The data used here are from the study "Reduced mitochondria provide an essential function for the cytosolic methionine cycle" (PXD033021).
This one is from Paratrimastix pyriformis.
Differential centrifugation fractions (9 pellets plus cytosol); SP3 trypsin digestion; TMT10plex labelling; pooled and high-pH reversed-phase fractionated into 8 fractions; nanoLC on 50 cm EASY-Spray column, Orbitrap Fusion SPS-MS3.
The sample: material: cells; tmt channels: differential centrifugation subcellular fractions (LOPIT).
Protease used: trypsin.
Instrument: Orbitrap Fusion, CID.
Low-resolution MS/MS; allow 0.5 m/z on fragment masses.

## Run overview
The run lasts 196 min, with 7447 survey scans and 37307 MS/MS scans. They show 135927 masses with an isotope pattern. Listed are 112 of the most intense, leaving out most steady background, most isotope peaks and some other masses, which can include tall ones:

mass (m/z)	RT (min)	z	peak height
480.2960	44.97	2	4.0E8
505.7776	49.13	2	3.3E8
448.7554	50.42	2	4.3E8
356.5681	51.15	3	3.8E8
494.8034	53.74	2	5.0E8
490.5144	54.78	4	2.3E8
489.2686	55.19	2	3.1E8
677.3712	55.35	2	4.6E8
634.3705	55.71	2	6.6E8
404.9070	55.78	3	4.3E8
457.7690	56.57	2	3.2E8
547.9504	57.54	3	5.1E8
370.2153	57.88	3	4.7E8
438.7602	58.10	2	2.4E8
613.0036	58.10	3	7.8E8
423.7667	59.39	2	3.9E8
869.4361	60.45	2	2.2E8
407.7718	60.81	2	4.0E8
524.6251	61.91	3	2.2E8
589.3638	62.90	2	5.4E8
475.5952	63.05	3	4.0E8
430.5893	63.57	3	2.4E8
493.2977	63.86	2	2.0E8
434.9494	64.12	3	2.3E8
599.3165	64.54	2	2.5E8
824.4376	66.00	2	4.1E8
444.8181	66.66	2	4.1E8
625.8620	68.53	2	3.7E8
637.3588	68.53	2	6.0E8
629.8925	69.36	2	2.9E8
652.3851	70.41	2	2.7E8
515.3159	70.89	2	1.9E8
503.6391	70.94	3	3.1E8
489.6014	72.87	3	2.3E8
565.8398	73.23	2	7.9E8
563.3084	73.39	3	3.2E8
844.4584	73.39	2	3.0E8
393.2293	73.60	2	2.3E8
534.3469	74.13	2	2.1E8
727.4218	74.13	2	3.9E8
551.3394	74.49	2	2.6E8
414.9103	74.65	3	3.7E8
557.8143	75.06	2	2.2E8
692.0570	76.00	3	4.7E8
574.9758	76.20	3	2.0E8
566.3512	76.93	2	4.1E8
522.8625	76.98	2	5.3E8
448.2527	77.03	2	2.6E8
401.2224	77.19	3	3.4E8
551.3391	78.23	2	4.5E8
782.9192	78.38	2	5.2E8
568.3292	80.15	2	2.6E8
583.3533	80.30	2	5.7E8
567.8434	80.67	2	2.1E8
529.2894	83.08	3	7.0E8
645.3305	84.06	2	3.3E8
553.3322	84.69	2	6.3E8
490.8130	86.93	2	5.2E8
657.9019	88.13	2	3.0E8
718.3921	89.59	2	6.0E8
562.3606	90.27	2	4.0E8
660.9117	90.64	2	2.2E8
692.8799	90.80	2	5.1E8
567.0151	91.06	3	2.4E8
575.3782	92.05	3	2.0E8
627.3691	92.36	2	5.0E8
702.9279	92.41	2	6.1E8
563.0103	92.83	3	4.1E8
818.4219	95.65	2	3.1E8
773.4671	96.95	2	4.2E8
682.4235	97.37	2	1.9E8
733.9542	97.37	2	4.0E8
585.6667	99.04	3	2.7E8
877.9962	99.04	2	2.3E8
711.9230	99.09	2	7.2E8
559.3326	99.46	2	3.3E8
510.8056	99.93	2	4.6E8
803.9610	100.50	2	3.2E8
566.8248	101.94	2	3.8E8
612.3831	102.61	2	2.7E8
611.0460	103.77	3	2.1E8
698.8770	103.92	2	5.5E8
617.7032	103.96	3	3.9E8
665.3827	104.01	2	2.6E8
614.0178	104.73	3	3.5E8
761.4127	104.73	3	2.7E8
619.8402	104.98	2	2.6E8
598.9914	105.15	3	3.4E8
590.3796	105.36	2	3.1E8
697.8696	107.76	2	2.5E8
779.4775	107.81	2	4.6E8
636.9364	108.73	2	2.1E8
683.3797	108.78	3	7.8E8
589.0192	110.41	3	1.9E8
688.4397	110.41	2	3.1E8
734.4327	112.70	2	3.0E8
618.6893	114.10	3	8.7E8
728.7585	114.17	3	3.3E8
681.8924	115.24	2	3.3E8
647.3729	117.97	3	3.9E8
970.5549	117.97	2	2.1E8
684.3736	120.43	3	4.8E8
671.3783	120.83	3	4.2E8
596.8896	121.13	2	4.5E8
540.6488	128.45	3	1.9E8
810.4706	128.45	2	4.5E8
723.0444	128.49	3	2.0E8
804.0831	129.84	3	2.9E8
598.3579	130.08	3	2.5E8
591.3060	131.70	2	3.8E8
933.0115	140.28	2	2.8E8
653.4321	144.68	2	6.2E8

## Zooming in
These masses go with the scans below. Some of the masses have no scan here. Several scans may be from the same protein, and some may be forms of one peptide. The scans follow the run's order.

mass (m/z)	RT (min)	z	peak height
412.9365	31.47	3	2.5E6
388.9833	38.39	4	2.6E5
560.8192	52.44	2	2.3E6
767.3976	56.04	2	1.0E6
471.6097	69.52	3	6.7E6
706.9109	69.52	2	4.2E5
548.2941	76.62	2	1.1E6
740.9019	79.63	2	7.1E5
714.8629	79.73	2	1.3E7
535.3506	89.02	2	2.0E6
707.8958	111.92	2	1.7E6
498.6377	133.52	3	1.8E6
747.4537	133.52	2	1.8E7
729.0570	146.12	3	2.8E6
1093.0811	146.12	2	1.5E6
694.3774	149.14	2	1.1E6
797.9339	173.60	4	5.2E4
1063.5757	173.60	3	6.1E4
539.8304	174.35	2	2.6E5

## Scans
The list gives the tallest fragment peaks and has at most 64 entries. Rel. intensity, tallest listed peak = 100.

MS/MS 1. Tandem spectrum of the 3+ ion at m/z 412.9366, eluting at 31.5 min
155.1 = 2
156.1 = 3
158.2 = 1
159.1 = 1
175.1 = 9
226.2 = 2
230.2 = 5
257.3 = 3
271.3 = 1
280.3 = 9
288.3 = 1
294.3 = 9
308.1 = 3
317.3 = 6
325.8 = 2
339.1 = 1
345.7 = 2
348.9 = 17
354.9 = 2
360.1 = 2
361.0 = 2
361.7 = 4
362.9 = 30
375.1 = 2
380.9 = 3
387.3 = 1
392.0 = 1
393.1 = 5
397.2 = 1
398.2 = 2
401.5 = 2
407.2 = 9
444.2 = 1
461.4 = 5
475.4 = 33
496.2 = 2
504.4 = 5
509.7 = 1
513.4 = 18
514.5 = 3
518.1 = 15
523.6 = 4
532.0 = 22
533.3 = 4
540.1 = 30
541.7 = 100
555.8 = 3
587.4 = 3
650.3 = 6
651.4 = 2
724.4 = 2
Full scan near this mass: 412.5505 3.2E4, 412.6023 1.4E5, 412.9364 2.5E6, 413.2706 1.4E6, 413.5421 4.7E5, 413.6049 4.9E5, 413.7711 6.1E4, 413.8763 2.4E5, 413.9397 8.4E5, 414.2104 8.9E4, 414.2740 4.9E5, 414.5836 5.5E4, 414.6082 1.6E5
Fragment ions:
475.4,b5++
362.9,b2++
532.0,b6++
513.4,y5
175.1,y1
407.2,p-H2O+++
294.3,b1++
650.3,y6
257.3,y5++
587.4,b1
514.5,y5 13C
325.8,y6++
651.4,y6 13C
Ranked matches:
1. (tmt)-K(tmt)HGPALR (0.40)
Source protein: DNA mismatch repair protein MutS (PAPYR_760, A0ABQ8UV48), if the peptide is right

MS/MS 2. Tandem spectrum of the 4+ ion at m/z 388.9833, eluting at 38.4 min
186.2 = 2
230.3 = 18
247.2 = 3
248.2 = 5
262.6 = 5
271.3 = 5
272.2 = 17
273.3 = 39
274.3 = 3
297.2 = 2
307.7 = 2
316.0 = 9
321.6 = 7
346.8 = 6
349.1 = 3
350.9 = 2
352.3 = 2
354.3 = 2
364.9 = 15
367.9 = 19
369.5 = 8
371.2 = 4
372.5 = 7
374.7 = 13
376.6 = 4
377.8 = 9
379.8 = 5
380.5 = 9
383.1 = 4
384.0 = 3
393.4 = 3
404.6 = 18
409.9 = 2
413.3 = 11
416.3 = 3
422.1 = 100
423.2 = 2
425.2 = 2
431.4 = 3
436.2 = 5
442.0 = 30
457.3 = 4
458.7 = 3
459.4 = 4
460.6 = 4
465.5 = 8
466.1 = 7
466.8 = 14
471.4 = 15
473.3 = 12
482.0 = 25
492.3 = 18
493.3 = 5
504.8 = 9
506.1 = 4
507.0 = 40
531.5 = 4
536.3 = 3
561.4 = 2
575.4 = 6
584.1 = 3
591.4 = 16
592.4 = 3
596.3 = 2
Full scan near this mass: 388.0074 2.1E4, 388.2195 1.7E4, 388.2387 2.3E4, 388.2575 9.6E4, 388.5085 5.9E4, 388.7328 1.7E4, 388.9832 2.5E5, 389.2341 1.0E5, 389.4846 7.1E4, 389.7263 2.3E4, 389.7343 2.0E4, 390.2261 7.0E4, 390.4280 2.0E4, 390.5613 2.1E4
Fragment ions:
422.1,y8++ or b6++
507.0,y10++ or b8++
471.4,y9++ or b7++
Ranked matches:
1. (tmt)-VPDAVMVAVPAVR (0.40)
Source protein: O-acetyl-ADP-ribose deacetylase MACROD2 (PAPYR_2483, A0ABQ8UTI7), if the peptide is right

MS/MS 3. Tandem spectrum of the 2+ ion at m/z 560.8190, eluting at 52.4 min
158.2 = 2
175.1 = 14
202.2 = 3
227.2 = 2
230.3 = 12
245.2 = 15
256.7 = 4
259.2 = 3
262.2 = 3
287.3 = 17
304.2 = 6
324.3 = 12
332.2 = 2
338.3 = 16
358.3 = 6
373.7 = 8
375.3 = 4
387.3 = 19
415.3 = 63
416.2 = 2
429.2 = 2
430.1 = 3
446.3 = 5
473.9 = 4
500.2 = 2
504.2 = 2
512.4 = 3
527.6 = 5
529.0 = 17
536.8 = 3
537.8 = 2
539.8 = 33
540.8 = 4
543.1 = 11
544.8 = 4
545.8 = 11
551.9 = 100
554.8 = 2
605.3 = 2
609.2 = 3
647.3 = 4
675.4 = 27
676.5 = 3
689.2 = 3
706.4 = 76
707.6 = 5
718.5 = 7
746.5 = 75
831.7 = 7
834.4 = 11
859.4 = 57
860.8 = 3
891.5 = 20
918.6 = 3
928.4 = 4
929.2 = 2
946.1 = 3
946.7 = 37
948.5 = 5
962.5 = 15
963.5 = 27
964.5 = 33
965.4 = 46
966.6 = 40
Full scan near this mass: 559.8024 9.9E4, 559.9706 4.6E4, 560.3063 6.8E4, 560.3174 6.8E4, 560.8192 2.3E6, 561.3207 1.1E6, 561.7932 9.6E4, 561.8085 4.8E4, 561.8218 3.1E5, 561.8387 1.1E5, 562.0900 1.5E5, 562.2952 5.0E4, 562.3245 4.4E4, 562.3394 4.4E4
Fragment ions:
551.9,p-H2O++
706.4,y6
746.5,b5
415.3,b2
859.4,b6
946.7,b7
675.4,b4
387.3,a2
287.3,b1
245.2,y2-NH3
175.1,y1
834.4,y7
718.5,a5
358.3,y3-NH3
446.3,y4
707.6,y6 13C
375.3,y3
262.2,y2
512.4,b3
676.5,b4 13C
259.2,a1
429.2,y4-NH3
158.2,y1-NH3
416.2,b2 13C
Ranked matches:
1. (tmt)-GQPYAISR (0.99)
Source protein: DNA mismatch repair protein MutS (PAPYR_760, A0ABQ8UV48)

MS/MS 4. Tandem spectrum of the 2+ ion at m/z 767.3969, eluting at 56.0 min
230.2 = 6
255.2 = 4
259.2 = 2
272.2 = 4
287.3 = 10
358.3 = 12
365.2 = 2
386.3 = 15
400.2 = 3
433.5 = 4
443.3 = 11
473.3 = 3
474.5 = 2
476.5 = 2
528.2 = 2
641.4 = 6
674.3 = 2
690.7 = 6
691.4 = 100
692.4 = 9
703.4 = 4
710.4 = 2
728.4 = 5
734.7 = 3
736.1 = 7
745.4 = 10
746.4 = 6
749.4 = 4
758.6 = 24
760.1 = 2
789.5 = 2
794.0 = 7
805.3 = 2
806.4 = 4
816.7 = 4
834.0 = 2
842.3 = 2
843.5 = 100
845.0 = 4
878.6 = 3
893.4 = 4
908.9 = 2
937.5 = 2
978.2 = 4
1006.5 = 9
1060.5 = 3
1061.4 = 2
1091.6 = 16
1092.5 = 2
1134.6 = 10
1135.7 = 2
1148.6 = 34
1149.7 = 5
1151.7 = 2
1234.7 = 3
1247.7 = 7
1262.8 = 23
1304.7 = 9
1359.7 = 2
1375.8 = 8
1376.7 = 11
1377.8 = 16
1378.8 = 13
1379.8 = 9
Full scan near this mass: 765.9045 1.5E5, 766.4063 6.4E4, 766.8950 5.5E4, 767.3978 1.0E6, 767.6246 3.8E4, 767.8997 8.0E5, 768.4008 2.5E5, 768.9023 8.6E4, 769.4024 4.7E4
Fragment ions:
691.4,y5
843.5,b7
1148.6,y10
758.6,p-H2O++
1262.8,b10
1091.6,y9
386.3,b2
358.3,a2
443.3,b3
287.3,b1
1134.6,b9
692.4,y5 13C
1006.5,b8
1247.7,y11
641.4,b5
728.4,b6
1149.7,y10 13C
255.2,y2-NH3
806.4,y6
272.2,y2
893.4,y7
400.2,y3
1234.7,a10
259.2,a1
528.2,y4
1135.7,b9 13C
1092.5,y9 13C
1359.7,b11
Ranked matches:
1. (tmt)-GVGPTSDYQQPR (0.99)
Source protein: O-acetyl-ADP-ribose deacetylase MACROD2 (PAPYR_2483, A0ABQ8UTI7)

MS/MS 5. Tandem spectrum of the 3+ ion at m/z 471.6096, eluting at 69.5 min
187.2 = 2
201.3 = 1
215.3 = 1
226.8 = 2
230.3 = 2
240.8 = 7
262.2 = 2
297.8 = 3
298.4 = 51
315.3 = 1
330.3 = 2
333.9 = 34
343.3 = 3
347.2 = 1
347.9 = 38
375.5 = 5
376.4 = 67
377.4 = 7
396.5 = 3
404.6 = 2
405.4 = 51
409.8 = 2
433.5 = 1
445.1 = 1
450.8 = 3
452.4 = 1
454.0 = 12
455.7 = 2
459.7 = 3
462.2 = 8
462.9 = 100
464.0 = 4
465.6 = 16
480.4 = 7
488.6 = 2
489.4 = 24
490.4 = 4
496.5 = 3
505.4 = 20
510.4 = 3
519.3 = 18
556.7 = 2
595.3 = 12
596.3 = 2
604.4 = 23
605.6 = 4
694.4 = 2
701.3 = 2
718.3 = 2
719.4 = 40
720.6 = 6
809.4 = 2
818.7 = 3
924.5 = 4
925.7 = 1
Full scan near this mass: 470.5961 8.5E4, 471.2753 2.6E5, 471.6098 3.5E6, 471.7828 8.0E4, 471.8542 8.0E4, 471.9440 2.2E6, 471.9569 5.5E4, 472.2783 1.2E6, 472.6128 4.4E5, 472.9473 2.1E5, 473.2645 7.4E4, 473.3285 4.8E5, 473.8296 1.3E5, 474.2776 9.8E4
Fragment ions:
462.9,b6++
376.4,y1
405.4,b5++
298.4,b3++
719.4,y4
347.9,b4++
489.4,y2
604.4,y3
519.3,b7++
465.6,p-H2O+++
454.0,b6-H2O++
595.3,b3
377.4,y1 13C
480.4,b2
240.8,b2++
720.6,y4 13C
924.5,b6
605.6,y3 13C
490.4,y2 13C
343.3,b1
510.4,b7-H2O++
694.4,b4
596.3,b3 13C
925.7,b6 13C
Ranked matches:
1. (tmt)-IHDVDDIK(tmt) (0.99)
Source protein: DNA mismatch repair protein MutS (PAPYR_760, A0ABQ8UV48)

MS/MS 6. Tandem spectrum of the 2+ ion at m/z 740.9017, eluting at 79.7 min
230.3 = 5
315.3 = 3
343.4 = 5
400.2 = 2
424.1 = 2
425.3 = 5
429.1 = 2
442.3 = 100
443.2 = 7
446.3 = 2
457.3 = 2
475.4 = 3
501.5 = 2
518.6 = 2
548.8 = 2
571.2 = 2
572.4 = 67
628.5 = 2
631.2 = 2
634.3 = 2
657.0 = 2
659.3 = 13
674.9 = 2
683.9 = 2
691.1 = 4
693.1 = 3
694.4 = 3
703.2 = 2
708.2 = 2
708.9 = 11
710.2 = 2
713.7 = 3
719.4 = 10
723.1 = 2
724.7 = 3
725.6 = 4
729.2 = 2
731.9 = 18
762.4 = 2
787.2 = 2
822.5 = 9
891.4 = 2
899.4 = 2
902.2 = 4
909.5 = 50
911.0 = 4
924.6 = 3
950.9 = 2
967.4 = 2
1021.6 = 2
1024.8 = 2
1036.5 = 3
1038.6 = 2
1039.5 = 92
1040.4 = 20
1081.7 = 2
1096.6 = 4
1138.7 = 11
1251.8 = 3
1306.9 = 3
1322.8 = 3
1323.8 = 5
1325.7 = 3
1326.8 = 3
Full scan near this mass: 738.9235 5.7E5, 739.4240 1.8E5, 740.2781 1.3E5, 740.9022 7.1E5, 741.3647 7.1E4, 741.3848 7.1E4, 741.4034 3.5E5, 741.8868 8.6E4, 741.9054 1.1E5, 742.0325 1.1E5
Fragment ions:
442.3,y4
1039.5,b9
572.4,b4
909.5,y9
1040.4,b9 13C
731.9,p-H2O++
659.3,b5
1138.7,y12
822.5,y8
443.2,y4 13C
425.3,y4-NH3
343.4,b1
1096.6,b10
924.6,b8
315.3,a1
1306.9,b12
400.2,b2
1021.6,b9-H2O
457.3,b3
Ranked matches:
1. (tmt)-LGGDSPPADGPLR (0.99)
Source protein: NodB homology domain-containing protein (PAPYR_5135, A0ABQ8UQT8)

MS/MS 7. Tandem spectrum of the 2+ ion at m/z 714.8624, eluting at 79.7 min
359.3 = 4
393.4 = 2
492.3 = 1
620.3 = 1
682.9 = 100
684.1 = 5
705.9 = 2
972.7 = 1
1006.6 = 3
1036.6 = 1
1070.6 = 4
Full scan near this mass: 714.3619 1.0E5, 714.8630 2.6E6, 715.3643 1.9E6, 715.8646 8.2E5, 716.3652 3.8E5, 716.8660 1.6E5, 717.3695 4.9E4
Fragment ions:
359.3,y3
1070.6,b7
705.9,p-H2O++
393.4,b1
1036.6,y9
492.3,b2
Ranked matches:
1. (tmt)-YVQM(ox)GMDIAR (0.50)
2. (tmt)-YVQMGM(ox)DIAR (0.40)
Too few site-determining ions to place the modification firmly.
Source protein: Reticulon domain-containing protein (PAPYR_5710, A0ABQ8UGZ4)

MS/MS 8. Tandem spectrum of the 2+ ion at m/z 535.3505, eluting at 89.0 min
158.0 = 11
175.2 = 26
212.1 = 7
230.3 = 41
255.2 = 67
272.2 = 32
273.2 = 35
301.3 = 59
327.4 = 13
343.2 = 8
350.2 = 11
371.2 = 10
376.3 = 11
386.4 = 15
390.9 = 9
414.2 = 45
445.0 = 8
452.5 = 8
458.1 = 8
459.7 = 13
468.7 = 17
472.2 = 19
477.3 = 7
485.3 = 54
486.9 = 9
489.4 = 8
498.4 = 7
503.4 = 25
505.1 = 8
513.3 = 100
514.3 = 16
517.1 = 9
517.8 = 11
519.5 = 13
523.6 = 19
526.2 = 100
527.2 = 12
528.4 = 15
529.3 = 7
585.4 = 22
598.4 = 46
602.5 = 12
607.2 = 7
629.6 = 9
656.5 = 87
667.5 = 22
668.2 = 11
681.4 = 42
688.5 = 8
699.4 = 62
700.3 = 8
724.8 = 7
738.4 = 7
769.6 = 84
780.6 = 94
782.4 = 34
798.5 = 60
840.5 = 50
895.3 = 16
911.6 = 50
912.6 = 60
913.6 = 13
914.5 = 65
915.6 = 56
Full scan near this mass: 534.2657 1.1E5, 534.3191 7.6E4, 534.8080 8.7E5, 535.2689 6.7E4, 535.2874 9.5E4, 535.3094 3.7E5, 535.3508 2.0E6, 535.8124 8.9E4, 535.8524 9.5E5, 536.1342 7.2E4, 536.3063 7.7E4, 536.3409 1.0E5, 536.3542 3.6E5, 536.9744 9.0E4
Fragment ions:
526.2,p-H2O++
780.6,b6-H2O
656.5,y6
769.6,y7
699.4,b5
798.5,b6
301.3,b1
485.3,b3
598.4,b4
414.2,b2
681.4,b5-H2O
273.2,a1
272.2,y2
175.2,y1
585.4,y5
472.2,y4
386.4,a2
158.0,y1-NH3
371.2,y3
700.3,b5 13C
Ranked matches:
1. (tmt)-AIALTVPR (0.99)
Source protein: Reticulon domain-containing protein (PAPYR_5710, A0ABQ8UGZ4)

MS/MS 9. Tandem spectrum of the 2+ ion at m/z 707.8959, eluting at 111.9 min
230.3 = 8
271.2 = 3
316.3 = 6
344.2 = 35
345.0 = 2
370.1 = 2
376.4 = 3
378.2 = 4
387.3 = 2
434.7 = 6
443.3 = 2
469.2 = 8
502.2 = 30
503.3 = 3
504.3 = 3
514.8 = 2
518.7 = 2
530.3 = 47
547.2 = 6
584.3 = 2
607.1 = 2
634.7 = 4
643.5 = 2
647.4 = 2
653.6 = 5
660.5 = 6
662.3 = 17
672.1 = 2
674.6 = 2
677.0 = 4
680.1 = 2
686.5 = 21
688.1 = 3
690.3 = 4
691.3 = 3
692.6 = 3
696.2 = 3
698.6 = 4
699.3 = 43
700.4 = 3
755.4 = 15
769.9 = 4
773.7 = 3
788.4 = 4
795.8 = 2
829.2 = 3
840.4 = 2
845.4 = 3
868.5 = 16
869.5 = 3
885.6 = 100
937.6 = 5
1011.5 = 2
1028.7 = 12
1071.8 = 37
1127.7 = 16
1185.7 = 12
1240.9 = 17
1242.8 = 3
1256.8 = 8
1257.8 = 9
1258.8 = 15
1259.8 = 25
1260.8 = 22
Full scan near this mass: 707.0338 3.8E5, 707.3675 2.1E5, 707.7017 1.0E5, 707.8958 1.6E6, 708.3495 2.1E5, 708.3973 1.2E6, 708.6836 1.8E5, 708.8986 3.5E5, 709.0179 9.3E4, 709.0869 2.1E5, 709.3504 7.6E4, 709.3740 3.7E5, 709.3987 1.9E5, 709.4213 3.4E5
Fragment ions:
885.6,y7
530.3,b2
699.3,p-H2O++
1071.8,y8
344.2,b1
502.2,a2
1240.9,b8
1127.7,b7
868.5,b5
755.4,b4
1028.7,b6
660.5,y5
547.2,y4
316.3,a1
788.4,y6
271.2,y2-NH3
869.5,b5 13C
643.5,y5-NH3
387.3,y3
443.3,y7++
1011.5,b6-NH3
Ranked matches:
1. (tmt)-NWPQLC(cam)VLR (0.99)
Source protein: DNA mismatch repair protein MutS (PAPYR_760, A0ABQ8UV48)

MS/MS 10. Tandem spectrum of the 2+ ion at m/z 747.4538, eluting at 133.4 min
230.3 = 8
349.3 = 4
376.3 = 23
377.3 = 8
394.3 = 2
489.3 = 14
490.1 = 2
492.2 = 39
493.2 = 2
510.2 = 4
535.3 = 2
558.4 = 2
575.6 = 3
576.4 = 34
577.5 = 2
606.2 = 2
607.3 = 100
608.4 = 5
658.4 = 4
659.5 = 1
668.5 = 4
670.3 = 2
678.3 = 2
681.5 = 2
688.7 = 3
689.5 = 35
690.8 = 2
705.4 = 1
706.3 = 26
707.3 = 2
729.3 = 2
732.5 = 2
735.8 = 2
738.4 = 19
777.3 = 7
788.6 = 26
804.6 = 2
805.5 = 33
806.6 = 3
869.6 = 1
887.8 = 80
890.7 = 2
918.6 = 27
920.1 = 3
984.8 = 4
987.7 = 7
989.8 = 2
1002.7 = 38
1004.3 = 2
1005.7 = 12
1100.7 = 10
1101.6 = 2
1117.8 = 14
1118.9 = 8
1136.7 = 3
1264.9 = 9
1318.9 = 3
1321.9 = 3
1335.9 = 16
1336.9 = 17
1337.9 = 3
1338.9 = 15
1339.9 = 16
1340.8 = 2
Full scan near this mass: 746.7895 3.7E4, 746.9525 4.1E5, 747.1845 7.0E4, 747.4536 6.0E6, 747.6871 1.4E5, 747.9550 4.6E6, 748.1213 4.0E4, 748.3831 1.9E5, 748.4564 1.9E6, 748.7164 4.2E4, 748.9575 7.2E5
Fragment ions:
607.3,b3
887.8,y6
492.2,b2
1002.7,y7
689.5,y4
576.4,y3
805.5,b5
918.6,b6
706.3,b4
788.6,y5
376.3,y1
738.4,p-H2O++
1117.8,y8
489.3,y2
1005.7,b7
1100.7,b8-H2O or y8-NH3
1118.9,y8 13C
987.7,b7-H2O
608.4,b3 13C
984.8,y7-H2O
349.3,a1
806.6,b5 13C
577.5,y3 13C
707.3,b4 13C
890.7,a6
493.2,b2 13C
Ranked matches:
1. (tmt)-FDDVVLSLK(tmt) (0.99)
Source protein: Reticulon domain-containing protein (PAPYR_5710, A0ABQ8UGZ4)

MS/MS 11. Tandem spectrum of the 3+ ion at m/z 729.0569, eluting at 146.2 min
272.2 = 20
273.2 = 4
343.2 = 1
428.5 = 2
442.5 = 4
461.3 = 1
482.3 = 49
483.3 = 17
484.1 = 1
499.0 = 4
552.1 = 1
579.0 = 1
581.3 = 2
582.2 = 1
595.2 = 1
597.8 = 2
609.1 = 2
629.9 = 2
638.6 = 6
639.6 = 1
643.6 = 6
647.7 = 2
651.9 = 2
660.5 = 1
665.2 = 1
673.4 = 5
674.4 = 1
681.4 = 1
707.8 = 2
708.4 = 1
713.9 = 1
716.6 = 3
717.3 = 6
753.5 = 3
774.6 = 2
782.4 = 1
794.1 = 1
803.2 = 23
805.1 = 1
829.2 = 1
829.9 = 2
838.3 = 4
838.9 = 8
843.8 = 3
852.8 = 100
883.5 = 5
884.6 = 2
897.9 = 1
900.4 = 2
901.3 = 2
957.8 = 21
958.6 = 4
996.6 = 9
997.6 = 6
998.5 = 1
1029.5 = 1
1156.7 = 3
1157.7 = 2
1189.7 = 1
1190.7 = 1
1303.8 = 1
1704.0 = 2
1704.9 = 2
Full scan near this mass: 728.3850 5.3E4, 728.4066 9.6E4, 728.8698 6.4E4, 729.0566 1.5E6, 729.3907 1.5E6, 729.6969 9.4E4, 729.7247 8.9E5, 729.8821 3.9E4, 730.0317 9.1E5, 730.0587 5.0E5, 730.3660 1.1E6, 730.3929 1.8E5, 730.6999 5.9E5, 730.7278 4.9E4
Fragment ions:
852.8,b13++
482.3,y4
803.2,b12++
957.8,b15++
272.2,y2
483.3,y4 13C
996.6,b7
997.6,b7 13C
638.6,y6
883.5,b6
673.4,b4
499.0,b7++
753.5,y7
1156.7,b8
900.4,y8
884.6,b6 13C
581.3,y5
1157.7,b8 13C
674.4,b4 13C
639.6,y6 13C
Ranked matches:
1. (tmt)-ISENPILC(cam)EFDGVPIPR (0.99)
Source protein: DNA mismatch repair protein MutS (PAPYR_760, A0ABQ8UV48)

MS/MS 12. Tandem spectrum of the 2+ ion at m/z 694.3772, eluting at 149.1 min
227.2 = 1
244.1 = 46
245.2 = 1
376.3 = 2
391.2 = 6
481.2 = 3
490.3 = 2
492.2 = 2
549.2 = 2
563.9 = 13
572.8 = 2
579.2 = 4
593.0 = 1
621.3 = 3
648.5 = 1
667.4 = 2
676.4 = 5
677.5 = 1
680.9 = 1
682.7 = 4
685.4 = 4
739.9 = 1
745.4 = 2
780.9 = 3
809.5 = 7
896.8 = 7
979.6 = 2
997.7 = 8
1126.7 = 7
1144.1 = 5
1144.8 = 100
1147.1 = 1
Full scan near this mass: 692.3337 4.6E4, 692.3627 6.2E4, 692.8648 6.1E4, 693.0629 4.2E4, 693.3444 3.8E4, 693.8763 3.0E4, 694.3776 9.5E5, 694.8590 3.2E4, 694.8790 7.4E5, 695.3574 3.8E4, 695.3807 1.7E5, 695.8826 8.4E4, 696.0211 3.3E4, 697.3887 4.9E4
Fragment ions:
1144.8,b8
244.1,y2
997.7,b7
809.5,b5
1126.7,b8-H2O
391.2,y3
579.2,y5
685.4,p-H2O++
979.6,b7-H2O
492.2,y4
Ranked matches:
1. (tmt)-GYVFLSTFPQ (0.99)
Source protein: Reticulon domain-containing protein (PAPYR_5710, A0ABQ8UGZ4)

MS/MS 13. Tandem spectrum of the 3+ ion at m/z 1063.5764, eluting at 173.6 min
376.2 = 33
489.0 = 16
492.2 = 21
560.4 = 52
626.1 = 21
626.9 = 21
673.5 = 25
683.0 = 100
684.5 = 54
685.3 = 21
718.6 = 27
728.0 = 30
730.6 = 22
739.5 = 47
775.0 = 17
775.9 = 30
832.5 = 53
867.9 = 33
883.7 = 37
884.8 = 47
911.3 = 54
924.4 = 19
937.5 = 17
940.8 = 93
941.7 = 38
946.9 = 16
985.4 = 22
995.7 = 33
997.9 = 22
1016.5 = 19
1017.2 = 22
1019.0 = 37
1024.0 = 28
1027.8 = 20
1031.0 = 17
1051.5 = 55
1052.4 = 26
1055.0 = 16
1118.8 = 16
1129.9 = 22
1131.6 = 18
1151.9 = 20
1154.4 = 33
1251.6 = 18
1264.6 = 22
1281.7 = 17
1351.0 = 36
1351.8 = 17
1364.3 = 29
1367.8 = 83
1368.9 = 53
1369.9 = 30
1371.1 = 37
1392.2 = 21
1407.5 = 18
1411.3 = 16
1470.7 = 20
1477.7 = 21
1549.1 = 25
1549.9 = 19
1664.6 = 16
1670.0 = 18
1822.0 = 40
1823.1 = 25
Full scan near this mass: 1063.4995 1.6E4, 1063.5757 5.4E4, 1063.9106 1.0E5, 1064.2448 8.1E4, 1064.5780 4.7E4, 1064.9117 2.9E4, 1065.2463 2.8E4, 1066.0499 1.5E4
Fragment ions:
683.0,b10++
940.8,y7
1367.8,y11
684.5,y11++
911.3,b15++
1368.9,y11 13C
832.5,b13++
560.4,y3
739.5,b11++
1822.0,b15
941.7,y7 13C
883.7,y6
1351.0,b24++
867.9,b14++
376.2,y1
728.0,y12++
1549.1,b12
1823.1,b15 13C
673.5,y4
1477.7,b11
1549.9,b12 13C
1016.5,b17-H2O++
1407.5,b25++
1251.6,b9
775.0,b12++
Ranked matches:
1. (tmt)-C(cam)FGDLTEAQLLADASPMAQGPLLALK(tmt) (0.99)
Source protein: Divalent Anion:Na+ Symporter (PAPYR_10661, A0ABQ8UB76)

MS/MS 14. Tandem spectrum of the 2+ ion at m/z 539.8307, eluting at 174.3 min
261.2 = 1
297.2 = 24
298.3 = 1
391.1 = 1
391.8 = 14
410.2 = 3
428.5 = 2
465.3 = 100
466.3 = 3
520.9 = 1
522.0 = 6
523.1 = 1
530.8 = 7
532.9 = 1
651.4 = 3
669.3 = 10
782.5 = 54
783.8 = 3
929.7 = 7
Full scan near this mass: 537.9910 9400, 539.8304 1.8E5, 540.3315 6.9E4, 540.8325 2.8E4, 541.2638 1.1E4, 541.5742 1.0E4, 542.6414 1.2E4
Fragment ions:
782.5,b6
297.2,y2
669.3,b5
929.7,b7
530.8,p-H2O++
410.2,y3
428.5,b2
Ranked matches:
1. (tmt)-VVAGLLFM (0.99)
Source protein: Reticulon domain-containing protein (PAPYR_5710, A0ABQ8UGZ4)

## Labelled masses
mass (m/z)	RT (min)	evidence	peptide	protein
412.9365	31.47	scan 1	(tmt)-K(tmt)HGPALR (only a guess)	DNA mismatch repair protein MutS (A0ABQ8UV48), if the peptide is right
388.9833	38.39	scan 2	(tmt)-VPDAVMVAVPAVR (only a guess)	O-acetyl-ADP-ribose deacetylase MACROD2 (A0ABQ8UTI7), if the peptide is right
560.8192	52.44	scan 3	(tmt)-GQPYAISR	DNA mismatch repair protein MutS (A0ABQ8UV48)
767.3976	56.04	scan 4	(tmt)-GVGPTSDYQQPR	O-acetyl-ADP-ribose deacetylase MACROD2 (A0ABQ8UTI7)
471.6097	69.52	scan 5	(tmt)-IHDVDDIK(tmt)	DNA mismatch repair protein MutS (A0ABQ8UV48)
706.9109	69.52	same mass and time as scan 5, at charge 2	(tmt)-IHDVDDIK(tmt)	DNA mismatch repair protein MutS (A0ABQ8UV48)
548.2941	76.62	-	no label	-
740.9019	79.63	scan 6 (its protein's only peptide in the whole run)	(tmt)-LGGDSPPADGPLR	NodB homology domain-containing protein (A0ABQ8UQT8) (rests on one peptide)
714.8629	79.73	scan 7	(tmt)-YVQM(ox)GMDIAR (site uncertain)	Reticulon domain-containing protein (A0ABQ8UGZ4)
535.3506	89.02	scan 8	(tmt)-AIALTVPR	Reticulon domain-containing protein (A0ABQ8UGZ4)
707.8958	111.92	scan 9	(tmt)-NWPQLC(cam)VLR	DNA mismatch repair protein MutS (A0ABQ8UV48)
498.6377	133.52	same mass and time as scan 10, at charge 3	(tmt)-FDDVVLSLK(tmt)	Reticulon domain-containing protein (A0ABQ8UGZ4)
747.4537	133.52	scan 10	(tmt)-FDDVVLSLK(tmt)	Reticulon domain-containing protein (A0ABQ8UGZ4)
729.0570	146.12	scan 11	(tmt)-ISENPILC(cam)EFDGVPIPR	DNA mismatch repair protein MutS (A0ABQ8UV48)
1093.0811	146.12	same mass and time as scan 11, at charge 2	(tmt)-ISENPILC(cam)EFDGVPIPR	DNA mismatch repair protein MutS (A0ABQ8UV48)
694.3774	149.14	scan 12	(tmt)-GYVFLSTFPQ	Reticulon domain-containing protein (A0ABQ8UGZ4)
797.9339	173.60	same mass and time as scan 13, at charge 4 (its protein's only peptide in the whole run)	(tmt)-C(cam)FGDLTEAQLLADASPMAQGPLLALK(tmt)	Divalent Anion:Na+ Symporter (A0ABQ8UB76) (rests on one peptide)
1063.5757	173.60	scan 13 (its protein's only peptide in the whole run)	(tmt)-C(cam)FGDLTEAQLLADASPMAQGPLLALK(tmt)	Divalent Anion:Na+ Symporter (A0ABQ8UB76) (rests on one peptide)
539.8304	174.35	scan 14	(tmt)-VVAGLLFM	Reticulon domain-containing protein (A0ABQ8UGZ4)

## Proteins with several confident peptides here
- Scans 3, 5, 9 and 11: 4 peptides of DNA mismatch repair protein MutS (PAPYR_760, A0ABQ8UV48). These scans cover residues 183-199, 222-229, 234-242 and 244-251 of its 585 residues. Scan 1 may belong here too.
- Scans 7, 8, 10, 12 and 14: 5 peptides of Reticulon domain-containing protein (PAPYR_5710, A0ABQ8UGZ4). These scans cover residues 142-158, 175-192 and 203-212 of its 236 residues.